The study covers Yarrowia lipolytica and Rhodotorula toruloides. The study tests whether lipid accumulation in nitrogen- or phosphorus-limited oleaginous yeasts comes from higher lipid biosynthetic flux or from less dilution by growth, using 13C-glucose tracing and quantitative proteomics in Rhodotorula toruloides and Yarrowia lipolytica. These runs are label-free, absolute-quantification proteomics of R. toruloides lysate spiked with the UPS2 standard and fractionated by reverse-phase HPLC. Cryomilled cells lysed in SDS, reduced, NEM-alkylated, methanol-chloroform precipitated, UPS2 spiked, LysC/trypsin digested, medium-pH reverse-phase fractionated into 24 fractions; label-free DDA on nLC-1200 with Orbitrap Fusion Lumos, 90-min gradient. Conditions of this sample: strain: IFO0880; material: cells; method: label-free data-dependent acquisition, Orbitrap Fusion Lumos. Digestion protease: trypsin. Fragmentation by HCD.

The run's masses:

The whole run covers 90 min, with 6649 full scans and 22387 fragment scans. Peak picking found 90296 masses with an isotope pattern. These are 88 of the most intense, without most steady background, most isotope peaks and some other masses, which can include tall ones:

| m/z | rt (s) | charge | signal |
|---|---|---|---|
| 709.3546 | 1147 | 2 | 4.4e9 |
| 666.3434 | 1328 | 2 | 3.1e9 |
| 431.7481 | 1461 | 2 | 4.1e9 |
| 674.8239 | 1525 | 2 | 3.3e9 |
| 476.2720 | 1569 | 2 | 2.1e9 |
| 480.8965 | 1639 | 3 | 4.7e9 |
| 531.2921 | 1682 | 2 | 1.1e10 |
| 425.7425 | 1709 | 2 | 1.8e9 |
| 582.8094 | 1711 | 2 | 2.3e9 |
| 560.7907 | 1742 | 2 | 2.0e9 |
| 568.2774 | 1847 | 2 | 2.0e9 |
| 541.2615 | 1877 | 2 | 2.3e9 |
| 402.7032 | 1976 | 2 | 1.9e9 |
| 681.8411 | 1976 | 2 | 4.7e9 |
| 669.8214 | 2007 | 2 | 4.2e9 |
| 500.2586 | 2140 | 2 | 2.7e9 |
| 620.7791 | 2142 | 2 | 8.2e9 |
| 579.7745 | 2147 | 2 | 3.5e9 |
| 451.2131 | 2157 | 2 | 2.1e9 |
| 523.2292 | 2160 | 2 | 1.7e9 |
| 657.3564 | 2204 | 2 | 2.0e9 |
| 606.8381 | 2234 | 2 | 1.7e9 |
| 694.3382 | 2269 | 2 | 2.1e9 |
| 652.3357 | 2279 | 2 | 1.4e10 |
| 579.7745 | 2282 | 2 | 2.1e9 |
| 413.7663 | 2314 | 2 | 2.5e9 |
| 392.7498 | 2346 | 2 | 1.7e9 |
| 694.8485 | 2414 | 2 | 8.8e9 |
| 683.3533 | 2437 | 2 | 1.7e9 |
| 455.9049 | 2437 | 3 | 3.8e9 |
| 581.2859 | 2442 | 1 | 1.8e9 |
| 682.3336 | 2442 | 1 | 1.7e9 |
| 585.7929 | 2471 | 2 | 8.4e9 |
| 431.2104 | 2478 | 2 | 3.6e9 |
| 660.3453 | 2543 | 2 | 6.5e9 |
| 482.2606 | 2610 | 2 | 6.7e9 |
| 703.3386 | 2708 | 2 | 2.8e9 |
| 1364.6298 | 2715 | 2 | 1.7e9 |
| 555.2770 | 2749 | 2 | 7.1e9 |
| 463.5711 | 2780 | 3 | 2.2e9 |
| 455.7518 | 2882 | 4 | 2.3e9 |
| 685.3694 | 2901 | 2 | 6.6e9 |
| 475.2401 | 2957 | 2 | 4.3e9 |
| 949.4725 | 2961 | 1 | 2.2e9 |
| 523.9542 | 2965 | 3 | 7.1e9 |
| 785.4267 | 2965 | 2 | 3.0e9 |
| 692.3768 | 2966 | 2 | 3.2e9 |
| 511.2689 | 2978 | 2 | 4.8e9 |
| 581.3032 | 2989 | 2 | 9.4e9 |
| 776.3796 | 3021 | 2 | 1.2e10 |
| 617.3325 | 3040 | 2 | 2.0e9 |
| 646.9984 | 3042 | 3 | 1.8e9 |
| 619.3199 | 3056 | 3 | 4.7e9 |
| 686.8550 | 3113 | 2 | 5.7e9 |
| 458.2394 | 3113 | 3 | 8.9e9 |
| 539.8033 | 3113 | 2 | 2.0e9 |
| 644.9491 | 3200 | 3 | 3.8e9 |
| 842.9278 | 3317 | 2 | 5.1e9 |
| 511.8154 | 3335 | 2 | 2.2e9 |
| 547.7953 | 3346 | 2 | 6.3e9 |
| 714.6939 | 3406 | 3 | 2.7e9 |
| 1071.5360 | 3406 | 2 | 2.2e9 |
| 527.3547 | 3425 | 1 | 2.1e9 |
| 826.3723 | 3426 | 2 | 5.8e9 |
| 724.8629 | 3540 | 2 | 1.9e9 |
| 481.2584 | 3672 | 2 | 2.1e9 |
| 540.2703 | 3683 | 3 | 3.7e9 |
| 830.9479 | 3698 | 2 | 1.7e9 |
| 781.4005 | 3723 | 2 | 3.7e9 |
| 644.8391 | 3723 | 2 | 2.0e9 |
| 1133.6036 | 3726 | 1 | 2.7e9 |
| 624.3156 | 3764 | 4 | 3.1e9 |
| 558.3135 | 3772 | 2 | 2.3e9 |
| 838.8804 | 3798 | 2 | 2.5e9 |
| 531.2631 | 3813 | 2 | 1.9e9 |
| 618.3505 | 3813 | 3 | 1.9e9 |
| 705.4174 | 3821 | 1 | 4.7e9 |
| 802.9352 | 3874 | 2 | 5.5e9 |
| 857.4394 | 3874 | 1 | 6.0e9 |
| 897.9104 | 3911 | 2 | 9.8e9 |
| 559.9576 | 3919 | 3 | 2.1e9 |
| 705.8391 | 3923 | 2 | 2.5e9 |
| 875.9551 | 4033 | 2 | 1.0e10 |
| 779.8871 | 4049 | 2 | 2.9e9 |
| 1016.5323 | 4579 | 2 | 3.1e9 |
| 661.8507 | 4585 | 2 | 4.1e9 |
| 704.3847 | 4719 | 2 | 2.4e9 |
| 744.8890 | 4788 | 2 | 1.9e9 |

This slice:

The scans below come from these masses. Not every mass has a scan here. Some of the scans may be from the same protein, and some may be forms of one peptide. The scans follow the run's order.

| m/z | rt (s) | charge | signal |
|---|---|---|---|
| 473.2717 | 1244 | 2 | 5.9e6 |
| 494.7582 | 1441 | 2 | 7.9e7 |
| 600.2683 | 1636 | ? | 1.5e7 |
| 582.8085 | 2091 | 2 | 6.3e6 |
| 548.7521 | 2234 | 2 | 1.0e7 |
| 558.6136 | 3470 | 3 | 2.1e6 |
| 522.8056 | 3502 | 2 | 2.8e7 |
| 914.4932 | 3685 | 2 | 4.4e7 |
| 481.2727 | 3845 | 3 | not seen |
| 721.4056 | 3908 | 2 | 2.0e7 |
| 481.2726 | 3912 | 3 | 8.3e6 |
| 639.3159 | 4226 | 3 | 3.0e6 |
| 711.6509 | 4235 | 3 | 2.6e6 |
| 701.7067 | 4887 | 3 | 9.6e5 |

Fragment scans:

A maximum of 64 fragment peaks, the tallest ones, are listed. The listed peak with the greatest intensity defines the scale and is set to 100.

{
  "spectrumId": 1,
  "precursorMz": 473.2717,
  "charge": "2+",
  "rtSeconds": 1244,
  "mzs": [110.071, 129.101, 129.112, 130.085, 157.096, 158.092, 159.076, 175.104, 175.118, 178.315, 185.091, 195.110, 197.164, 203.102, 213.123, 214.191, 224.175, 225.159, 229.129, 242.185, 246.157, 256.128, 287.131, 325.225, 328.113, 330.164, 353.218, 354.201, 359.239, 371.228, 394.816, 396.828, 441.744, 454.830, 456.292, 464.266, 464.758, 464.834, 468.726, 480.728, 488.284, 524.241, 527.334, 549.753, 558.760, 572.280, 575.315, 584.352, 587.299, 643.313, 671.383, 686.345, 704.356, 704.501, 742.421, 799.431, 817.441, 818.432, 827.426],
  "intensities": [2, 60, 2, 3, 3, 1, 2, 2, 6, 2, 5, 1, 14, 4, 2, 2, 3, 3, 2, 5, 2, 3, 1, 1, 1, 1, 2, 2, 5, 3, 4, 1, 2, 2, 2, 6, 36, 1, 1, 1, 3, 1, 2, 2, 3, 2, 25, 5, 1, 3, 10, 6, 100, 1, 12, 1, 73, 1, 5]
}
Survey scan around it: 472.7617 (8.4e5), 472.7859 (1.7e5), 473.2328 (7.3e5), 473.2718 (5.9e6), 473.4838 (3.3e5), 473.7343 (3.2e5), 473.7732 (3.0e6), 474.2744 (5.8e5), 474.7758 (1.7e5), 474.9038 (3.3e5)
Proposed peptides:
  KIESELAR [secure]
Assigned peaks: 129.112 Imm-R; 158.092 y1-NH3; 175.118 y1; 214.191 a2; 224.175 b2-H2O; 225.159 b2-NH3; 229.129 y2-NH3; 242.185 b2; 246.157 y2; 330.164 internal-IES; 353.218 b3-H2O; 354.201 b3-NH3; 359.239 y3; 371.228 b3; 464.266 precursor-H2O++; 464.758 precursor-NH3++; 488.284 y4; 575.315 y5; 587.299 b5; 686.345 y6-H2O; 704.356 y6; 799.431 y7-H2O; 817.441 y7
Likely co-fragmented peptide: TTASGAAPIR (2+), giving 203.102 b2; 456.292 y4; 584.352 y6; 671.383 y7; 742.421 y8

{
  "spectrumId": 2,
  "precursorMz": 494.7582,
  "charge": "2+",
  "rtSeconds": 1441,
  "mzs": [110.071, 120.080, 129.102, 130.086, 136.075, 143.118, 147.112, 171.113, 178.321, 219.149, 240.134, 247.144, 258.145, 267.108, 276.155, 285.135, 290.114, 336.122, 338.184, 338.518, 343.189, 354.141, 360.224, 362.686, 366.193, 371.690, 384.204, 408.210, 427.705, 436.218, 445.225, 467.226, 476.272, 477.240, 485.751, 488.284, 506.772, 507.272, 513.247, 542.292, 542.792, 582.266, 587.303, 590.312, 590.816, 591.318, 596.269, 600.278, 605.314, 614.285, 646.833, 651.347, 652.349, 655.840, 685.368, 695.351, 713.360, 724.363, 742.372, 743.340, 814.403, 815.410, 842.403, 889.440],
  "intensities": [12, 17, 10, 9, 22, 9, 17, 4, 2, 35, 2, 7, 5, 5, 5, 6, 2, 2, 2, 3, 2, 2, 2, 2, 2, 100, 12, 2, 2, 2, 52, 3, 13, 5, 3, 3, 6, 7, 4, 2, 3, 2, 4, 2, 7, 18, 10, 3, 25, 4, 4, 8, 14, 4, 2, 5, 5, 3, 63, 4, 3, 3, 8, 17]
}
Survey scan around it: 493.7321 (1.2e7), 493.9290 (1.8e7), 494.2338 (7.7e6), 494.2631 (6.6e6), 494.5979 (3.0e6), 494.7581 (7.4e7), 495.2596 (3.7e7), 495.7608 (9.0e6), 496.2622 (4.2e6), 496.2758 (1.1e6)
Proposed peptides:
  VFHESLEK [secure]
Assigned peaks: 110.071 Imm-H; 120.080 Imm-F; 129.102 y1-H2O; 130.086 y1-NH3; 147.112 y1; 219.149 a2; 247.144 b2; 258.145 y2-H2O; 267.108 internal-HE; 276.155 y2; 285.135 internal-FH; 354.141 internal-HES; 362.686 y6-H2O++; 366.193 b3-H2O; 371.690 y6++; 384.204 b3; 436.218 y7-H2O++; 445.225 y7++; 467.226 internal-HESL; 476.272 y4; 485.751 precursor-H2O++; 513.247 b4; 582.266 b5-H2O; 587.303 y5-H2O; 600.278 b5; 605.314 y5; 685.368 a6; 695.351 b6-H2O; 713.360 b6; 724.363 y6-H2O; 742.372 y6; 842.403 b7; 889.440 y7

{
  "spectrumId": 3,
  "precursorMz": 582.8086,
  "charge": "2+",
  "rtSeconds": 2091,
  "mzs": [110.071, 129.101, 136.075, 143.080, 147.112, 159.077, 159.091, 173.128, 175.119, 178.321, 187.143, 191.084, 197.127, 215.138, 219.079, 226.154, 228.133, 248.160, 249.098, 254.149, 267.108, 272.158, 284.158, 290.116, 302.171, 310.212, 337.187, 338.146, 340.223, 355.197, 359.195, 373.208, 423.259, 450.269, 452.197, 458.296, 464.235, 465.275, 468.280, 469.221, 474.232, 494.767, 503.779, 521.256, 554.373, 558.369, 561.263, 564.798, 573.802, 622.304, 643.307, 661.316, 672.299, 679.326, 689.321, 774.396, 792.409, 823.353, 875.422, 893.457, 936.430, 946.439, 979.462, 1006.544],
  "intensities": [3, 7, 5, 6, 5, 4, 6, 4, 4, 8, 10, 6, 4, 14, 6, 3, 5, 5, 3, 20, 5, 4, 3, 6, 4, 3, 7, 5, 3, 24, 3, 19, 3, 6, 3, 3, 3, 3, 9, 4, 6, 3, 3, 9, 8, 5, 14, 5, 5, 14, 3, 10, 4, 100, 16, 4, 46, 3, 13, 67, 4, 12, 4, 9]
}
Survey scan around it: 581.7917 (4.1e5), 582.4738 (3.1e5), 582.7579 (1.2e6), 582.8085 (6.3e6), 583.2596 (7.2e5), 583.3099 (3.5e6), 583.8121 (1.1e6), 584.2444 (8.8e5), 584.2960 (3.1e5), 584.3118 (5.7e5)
Proposed peptides:
  ASITLGTGSETK [secure]
Assigned peaks: 129.101 y1-H2O; 147.112 y1; 159.077 b2; 187.143 internal-IT-CO; 197.127 internal-IT-H2O; 215.138 internal-IT; 248.160 y2; 254.149 b3-H2O; 272.158 b3; 284.158 internal-SIT-H2O; 302.171 internal-SIT; 355.197 b4-H2O; 359.195 y3-H2O; 373.208 b4; 464.235 y4; 468.280 b5-H2O; 494.767 y10-H2O++; 503.779 y10++; 521.256 y5; 573.802 precursor-H2O++; 622.304 y6; 661.316 y7-H2O; 679.326 y7; 774.396 y8-H2O; 792.409 y8; 893.457 y9; 1006.544 y10

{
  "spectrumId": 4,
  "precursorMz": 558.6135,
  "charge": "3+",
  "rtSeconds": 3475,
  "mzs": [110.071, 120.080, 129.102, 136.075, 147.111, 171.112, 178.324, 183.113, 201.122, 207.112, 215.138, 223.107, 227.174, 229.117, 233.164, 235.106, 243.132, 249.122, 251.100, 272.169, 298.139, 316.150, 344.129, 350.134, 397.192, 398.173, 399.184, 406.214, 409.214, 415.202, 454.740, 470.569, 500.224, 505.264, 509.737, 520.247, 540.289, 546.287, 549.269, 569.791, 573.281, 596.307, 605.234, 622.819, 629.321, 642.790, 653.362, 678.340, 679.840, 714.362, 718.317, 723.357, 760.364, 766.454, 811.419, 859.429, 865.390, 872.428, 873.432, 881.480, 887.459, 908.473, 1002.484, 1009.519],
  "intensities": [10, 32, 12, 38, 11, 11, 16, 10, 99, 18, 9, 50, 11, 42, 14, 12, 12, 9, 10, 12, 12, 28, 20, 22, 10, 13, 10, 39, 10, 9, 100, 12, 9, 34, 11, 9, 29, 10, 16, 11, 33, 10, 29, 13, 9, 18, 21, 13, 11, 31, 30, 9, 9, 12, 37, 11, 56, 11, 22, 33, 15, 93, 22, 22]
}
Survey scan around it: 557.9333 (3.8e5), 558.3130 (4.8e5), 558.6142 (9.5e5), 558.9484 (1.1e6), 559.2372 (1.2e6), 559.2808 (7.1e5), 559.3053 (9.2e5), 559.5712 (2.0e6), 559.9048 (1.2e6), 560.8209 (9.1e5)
Proposed peptides:
  DLSTTFTPPPAHFSR [secure]
Assigned peaks: 110.071 Imm-H; 120.080 Imm-F; 201.122 a2; 207.112 internal-FS-CO; 229.117 b2; 235.106 internal-FS; 249.122 internal-TF; 298.139 b3-H2O; 316.150 b3; 399.184 b4-H2O; 406.214 y7++; 409.214 y3; 454.740 y8++; 505.264 y9++; 569.791 y10-H2O++; 629.321 y11++; 679.840 y12++; 714.362 y6; 723.357 y13++; 811.419 y7; 908.473 y8; 1009.519 y9

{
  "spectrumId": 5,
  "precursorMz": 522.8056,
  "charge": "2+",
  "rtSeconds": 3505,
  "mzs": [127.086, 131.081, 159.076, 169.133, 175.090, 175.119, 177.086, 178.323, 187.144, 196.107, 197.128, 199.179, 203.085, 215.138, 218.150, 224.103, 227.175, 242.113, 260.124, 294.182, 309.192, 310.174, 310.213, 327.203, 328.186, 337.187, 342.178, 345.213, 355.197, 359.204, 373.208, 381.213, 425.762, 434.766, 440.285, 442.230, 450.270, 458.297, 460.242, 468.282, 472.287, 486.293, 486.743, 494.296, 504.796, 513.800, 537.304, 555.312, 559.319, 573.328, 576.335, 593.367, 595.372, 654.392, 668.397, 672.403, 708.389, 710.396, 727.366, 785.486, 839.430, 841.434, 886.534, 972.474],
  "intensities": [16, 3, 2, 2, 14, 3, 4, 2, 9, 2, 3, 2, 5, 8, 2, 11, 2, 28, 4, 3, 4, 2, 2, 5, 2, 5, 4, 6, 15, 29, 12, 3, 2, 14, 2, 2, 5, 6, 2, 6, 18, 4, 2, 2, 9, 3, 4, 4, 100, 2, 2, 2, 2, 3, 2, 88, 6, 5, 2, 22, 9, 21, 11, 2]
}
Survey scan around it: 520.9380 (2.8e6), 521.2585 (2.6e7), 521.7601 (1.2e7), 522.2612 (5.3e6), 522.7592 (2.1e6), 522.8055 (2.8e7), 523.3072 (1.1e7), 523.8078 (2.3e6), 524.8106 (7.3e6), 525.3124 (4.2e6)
Proposed peptides:
  GTTLLSLPSR [secure]
Assigned peaks: 131.081 a2; 159.076 b2; 175.119 y1; 187.144 internal-TL-CO; 197.128 internal-TL-H2O; 199.179 internal-LL-CO; 215.138 internal-TL; 227.175 internal-LL; 242.113 b3-H2O; 260.124 b3; 342.178 y3-NH3; 345.213 a4; 355.197 b4-H2O; 359.204 y3; 373.208 b4; 434.766 y8-H2O++; 458.297 a5; 468.282 b5-H2O; 472.287 y4; 486.293 b5; 494.296 y9++; 513.800 precursor-H2O++; 555.312 b6-H2O; 559.319 y5; 573.328 b6; 654.392 y6-H2O; 668.397 b7-H2O; 672.403 y6; 785.486 y7; 886.534 y8
Likely co-fragmented peptide: AMMDVLYAK (2+), giving 203.085 b2; 218.150 y2; 381.213 y3; 593.367 y5; 708.389 y6; 839.430 y7

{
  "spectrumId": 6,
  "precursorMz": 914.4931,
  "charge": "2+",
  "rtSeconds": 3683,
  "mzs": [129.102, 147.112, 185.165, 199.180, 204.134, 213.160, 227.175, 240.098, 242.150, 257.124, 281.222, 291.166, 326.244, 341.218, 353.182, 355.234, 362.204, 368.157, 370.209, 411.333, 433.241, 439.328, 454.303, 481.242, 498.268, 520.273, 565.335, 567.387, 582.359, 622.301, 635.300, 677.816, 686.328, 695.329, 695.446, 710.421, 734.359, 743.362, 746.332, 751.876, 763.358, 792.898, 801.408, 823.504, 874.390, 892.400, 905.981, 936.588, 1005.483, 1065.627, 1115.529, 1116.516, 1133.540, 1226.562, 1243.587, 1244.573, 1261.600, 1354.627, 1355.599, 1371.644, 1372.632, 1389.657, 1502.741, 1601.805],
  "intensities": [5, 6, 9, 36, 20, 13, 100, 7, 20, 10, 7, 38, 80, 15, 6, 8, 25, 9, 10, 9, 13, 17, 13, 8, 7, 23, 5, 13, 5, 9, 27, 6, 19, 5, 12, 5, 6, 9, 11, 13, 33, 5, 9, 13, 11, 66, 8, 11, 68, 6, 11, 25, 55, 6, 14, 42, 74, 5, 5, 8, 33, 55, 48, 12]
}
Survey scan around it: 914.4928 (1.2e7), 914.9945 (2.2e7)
Proposed peptides:
  LLVLQQQLEQDSAASGK [secure]
Assigned peaks: 129.102 y1-H2O; 147.112 y1; 185.165 internal-LV-CO; 199.180 a2; 204.134 y2; 213.160 internal-LV; 227.175 b2; 242.150 internal-LQ; 257.124 internal-QQ; 291.166 y3; 326.244 b3; 341.218 internal-VLQ; 362.204 y4; 370.209 internal-LQQ; 411.333 a4; 433.241 y5; 439.328 b4; 454.303 internal-LVLQ; 498.268 internal-LQQQ; 520.273 y6; 567.387 b5; 622.301 y12-H2O++; 635.300 y7; 686.328 y13-H2O++; 695.329 y13++; 695.446 b6; 743.362 y14-NH3++; 746.332 y8-NH3; 751.876 y14++; 763.358 y8; 792.898 y15-NH3++; 801.408 y15++; 823.504 b7; 874.390 y9-H2O; 892.400 y9; 905.981 precursor-NH3++; 936.588 b8; 1005.483 y10; 1065.627 b9; 1115.529 y11-H2O; 1116.516 y11-NH3; 1133.540 y11; 1243.587 y12-H2O; 1244.573 y12-NH3; 1261.600 y12; 1371.644 y13-H2O; 1372.632 y13-NH3; 1389.657 y13; 1502.741 y14; 1601.805 y15

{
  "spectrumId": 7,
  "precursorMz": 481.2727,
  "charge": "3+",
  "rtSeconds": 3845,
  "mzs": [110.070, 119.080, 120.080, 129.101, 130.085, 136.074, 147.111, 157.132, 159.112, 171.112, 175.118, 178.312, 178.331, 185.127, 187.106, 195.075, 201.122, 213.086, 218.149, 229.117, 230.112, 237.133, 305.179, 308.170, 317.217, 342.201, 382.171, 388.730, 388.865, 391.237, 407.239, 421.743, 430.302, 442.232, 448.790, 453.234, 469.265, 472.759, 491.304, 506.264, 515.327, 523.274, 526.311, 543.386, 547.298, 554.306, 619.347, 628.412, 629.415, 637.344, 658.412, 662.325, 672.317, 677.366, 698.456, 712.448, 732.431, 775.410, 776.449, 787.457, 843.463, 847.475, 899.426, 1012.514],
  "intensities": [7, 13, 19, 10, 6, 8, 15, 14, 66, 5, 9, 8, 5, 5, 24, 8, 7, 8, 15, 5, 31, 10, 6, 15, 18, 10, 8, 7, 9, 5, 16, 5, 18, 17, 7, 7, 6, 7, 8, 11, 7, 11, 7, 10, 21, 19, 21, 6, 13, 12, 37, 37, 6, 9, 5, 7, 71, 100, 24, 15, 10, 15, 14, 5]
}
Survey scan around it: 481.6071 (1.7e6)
Proposed peptides:
  VHAVFTEDLLVAK [secure]
Assigned peaks: 110.070 Imm-H; 120.080 Imm-F; 129.101 y1-H2O; 130.085 y1-NH3; 147.111 y1; 159.112 y3++; 201.122 y2-NH3; 218.149 y2; 237.133 b2; 308.170 b3; 317.217 y3; 342.201 internal-DLL; 407.239 b4; 430.302 y4; 526.311 a5; 543.386 y5; 554.306 b5; 637.344 b6-H2O; 658.412 y6; 787.457 y7; 899.426 b8; 1012.514 b9

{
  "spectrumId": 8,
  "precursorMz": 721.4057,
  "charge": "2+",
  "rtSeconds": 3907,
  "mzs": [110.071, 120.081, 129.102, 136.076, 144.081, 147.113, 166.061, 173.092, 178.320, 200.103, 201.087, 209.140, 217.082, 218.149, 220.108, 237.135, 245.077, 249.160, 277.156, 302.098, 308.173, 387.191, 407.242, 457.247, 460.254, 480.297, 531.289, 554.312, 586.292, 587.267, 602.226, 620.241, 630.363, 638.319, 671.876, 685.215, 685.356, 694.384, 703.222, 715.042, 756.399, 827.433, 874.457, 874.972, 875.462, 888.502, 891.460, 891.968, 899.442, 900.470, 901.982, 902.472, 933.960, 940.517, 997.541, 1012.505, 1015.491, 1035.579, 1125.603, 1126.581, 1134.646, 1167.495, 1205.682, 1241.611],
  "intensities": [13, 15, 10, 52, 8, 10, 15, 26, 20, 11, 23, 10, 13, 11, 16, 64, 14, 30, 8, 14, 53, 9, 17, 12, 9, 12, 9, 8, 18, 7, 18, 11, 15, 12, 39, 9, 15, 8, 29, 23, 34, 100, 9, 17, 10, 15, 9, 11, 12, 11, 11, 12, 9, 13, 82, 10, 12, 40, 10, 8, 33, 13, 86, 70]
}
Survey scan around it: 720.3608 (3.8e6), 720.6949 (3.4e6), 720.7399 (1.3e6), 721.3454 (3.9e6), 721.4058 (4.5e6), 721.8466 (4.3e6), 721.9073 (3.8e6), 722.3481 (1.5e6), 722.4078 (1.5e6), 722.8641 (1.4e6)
Same neutral mass as scan 7, at another charge. The peaks in common include scan 7's b2, b3, b4, b5, b8, b9, y1 and y2.
Proposed peptides:
  VHAVFTEDLLVAK [secure]
Assigned peaks: 110.071 Imm-H; 120.081 Imm-F; 129.102 y1-H2O; 147.113 y1; 209.140 a2; 218.149 y2; 237.135 b2; 308.173 b3; 407.242 b4; 554.312 b5; 671.876 y12++; 888.502 y8; 899.442 b8; 1012.505 b9; 1035.579 y9; 1125.603 b10; 1134.646 y10; 1205.682 y11
Likely co-fragmented peptide: AEDEGIAAVEYFK (2+), giving 201.087 b2; 457.247 y3; 586.292 y4; 685.356 y5; 756.399 y6; 827.433 y7; 940.517 y8; 997.541 y9; 1126.581 y10; 1241.611 y11

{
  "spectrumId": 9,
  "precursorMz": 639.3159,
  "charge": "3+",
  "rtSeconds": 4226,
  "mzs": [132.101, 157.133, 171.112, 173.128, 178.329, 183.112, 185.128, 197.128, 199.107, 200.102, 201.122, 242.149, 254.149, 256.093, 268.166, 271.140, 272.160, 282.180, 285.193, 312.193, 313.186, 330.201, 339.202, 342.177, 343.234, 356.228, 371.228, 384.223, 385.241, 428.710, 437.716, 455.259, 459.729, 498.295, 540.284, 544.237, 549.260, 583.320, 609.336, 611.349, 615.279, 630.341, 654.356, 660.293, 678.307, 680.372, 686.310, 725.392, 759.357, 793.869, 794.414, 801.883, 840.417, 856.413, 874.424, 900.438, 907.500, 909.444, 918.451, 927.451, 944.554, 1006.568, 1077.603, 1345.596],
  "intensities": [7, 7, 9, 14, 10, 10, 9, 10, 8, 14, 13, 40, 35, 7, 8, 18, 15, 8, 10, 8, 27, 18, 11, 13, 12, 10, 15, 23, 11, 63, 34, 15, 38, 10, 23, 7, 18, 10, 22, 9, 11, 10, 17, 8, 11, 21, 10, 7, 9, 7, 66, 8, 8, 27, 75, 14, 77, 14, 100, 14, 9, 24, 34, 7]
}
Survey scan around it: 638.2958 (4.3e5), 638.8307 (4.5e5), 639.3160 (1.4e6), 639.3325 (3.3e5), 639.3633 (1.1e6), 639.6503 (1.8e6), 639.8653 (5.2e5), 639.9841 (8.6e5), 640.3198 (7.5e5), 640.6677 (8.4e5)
Proposed peptides:
  GALAAAQAADSAPVEAPAPTL plus an aluminium ion in place of three protons (+23.958 Da), site not determined [probable]
Assigned peaks: 132.101 y1; 242.149 b3; 268.166 internal-APV; 271.140 internal-AAQ; 285.193 a4; 312.193 y3-H2O; 313.186 b4; 330.201 y3; 342.177 internal-AAAQ; 356.228 a5; 384.223 b5; 455.259 b6; 498.295 y5; 583.320 b7; 654.356 b8; 725.392 b9; 840.417 b10; 900.438 y9-H2O; 909.444 b11-H2O; 918.451 y9; 927.451 b11

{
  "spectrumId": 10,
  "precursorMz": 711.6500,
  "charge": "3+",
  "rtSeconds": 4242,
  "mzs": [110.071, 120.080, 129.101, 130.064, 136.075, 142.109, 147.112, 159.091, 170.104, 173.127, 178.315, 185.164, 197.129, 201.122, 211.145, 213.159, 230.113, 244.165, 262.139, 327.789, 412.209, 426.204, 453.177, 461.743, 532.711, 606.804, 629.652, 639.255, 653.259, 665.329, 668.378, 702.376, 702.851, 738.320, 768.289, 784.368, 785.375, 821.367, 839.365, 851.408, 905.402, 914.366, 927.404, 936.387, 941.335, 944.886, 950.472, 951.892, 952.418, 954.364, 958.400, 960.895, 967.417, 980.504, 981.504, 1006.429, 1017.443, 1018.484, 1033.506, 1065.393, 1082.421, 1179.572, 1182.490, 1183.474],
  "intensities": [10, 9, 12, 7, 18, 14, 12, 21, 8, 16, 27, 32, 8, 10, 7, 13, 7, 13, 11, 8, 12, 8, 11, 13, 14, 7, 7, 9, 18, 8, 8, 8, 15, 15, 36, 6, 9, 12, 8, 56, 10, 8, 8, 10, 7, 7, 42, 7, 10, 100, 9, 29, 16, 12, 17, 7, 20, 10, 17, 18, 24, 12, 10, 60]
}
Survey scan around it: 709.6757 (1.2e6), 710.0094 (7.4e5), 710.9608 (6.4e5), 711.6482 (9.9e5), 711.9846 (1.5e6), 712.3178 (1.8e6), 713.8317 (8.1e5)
Proposed peptides:
  VLGEHEWVTQWDC(nem)YDK [secure]
Assigned peaks: 110.071 Imm-H; 129.101 y1-H2O; 136.075 Imm-Y; 147.112 y1; 159.091 Imm-W; 173.127 internal-VT-CO; 185.164 a2; 201.122 internal-VT; 213.159 b2; 230.113 internal-TQ; 262.139 y2; 426.204 b7++; 532.711 y7-H2O++; 653.259 y4; 665.329 b6; 768.289 y5; 851.408 b7; 927.404 b14-H2O++; 950.472 b8; 951.892 y14-H2O++; 954.364 y6; 960.895 y14++; 1017.443 y15++; 1033.506 b9-H2O; 1065.393 y7-NH3; 1082.421 y7; 1179.572 b10; 1183.474 y8

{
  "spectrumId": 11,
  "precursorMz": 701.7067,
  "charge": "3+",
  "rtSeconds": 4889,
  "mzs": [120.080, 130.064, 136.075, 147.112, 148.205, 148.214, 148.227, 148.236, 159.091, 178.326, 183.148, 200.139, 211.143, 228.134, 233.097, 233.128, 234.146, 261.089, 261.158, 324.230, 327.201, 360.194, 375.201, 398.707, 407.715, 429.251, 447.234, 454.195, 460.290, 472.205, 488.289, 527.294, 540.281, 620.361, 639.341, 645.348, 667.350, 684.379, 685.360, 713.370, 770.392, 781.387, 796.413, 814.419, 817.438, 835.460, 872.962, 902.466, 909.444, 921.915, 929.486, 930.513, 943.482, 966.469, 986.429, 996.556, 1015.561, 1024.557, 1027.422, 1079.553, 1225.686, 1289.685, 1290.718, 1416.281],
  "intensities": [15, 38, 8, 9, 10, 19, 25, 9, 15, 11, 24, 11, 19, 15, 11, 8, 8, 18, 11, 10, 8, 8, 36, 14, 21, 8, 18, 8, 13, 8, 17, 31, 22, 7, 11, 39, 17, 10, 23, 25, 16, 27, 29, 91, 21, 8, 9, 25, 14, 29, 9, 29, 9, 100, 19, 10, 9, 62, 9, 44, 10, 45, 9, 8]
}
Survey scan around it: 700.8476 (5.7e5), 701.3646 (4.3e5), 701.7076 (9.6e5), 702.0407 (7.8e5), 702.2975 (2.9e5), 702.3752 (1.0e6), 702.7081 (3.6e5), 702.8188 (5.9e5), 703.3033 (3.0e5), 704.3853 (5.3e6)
Proposed peptides:
  RELQWTPILGQWM(ox)TLSK [secure]
Assigned peaks: 147.112 y1; 159.091 Imm-W; 183.148 internal-PI-CO; 211.143 internal-PI; 234.146 y2; 324.230 internal-PIL; 398.707 b6-H2O++; 407.715 b6++; 447.234 b7-H2O++; 527.294 b4; 540.281 y9++; 645.348 y11++; 713.370 b5; 781.387 y6; 796.413 b6-H2O; 814.419 b6; 902.466 y8-CH4SO; 909.444 y7; 966.469 y8; 996.556 a8; 1015.561 y9-CH4SO; 1024.557 b8; 1079.553 y9; 1225.686 y11-CH4SO; 1289.685 y11

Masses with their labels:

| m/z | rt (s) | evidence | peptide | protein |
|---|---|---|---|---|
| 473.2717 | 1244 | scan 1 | KIESELAR | Uncharacterized protein (A0A0K3CDS1) |
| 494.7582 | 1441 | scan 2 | VFHESLEK | Uncharacterized protein (A0A0K3CDS1) |
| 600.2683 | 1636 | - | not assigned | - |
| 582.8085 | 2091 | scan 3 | ASITLGTGSETK | BY PROTMAP: gi|472586906|gb|EMS24405.1| survival factor 1 [Rhodosporidium toruloides NP11] gi|647394915|emb|CDR36150.1| RHTO0S01e15368g1_1 [Rhodosporidium toruloides] (A0A0K3C8N7) |
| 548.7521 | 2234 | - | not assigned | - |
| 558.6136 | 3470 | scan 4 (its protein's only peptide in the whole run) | DLSTTFTPPPAHFSR | R3H-associated N-terminal domain-containing protein (A0A0K3CR13) (rests on one peptide) |
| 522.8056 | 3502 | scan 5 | GTTLLSLPSR | Proteophosphoglycan 5 (A0A0K3CHW7) |
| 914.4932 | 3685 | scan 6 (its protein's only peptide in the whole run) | LLVLQQQLEQDSAASGK | Vacuolar assembling/sorting protein VPS16 (A0A0K3C891) (rests on one peptide) |
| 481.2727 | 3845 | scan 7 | VHAVFTEDLLVAK | BY PROTMAP: gi|472586906|gb|EMS24405.1| survival factor 1 [Rhodosporidium toruloides NP11] gi|647394915|emb|CDR36150.1| RHTO0S01e15368g1_1 [Rhodosporidium toruloides] (A0A0K3C8N7) |
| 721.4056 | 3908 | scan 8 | VHAVFTEDLLVAK | BY PROTMAP: gi|472586906|gb|EMS24405.1| survival factor 1 [Rhodosporidium toruloides NP11] gi|647394915|emb|CDR36150.1| RHTO0S01e15368g1_1 [Rhodosporidium toruloides] (A0A0K3C8N7) |
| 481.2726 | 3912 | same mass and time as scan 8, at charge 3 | VHAVFTEDLLVAK | BY PROTMAP: gi|472586906|gb|EMS24405.1| survival factor 1 [Rhodosporidium toruloides NP11] gi|647394915|emb|CDR36150.1| RHTO0S01e15368g1_1 [Rhodosporidium toruloides] (A0A0K3C8N7) |
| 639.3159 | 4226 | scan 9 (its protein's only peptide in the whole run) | GALAAAQAADSAPVEAPAPTL plus an aluminium ion in place of three protons (+23.958 Da), site not determined | Ribosomal protein L16p/L10e-domain containing protein (A0A2T0AE58) (rests on one peptide) |
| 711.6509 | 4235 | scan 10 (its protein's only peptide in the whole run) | VLGEHEWVTQWDC(nem)YDK | Glycosyltransferase family 32 protein (A0A2T0ADE1) (rests on one peptide) |
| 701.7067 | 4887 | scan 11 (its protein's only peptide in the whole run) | RELQWTPILGQWM(ox)TLSK | 1-acyl-sn-glycerol-3-phosphate acyltransferase (A0A511KB54) (rests on one peptide) |

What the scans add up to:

- Scans 1 and 2: 2 peptides of Uncharacterized protein (FGENESH: predicted gene_5.106, A0A0K3CDS1). These scans cover residues 865-872 and 1014-1021 of its 1559 residues.
- Scans 3, 7 and 8: 2 peptides of BY PROTMAP: gi|472586906|gb|EMS24405.1| survival factor 1 [Rhodosporidium toruloides NP11] gi|647394915|emb|CDR36150.1| RHTO0S01e15368g1_1 [Rhodosporidium toruloides] (FGENESH: predicted gene_1.706, A0A0K3C8N7). These scans cover residues 340-352 and 397-408 of its 424 residues.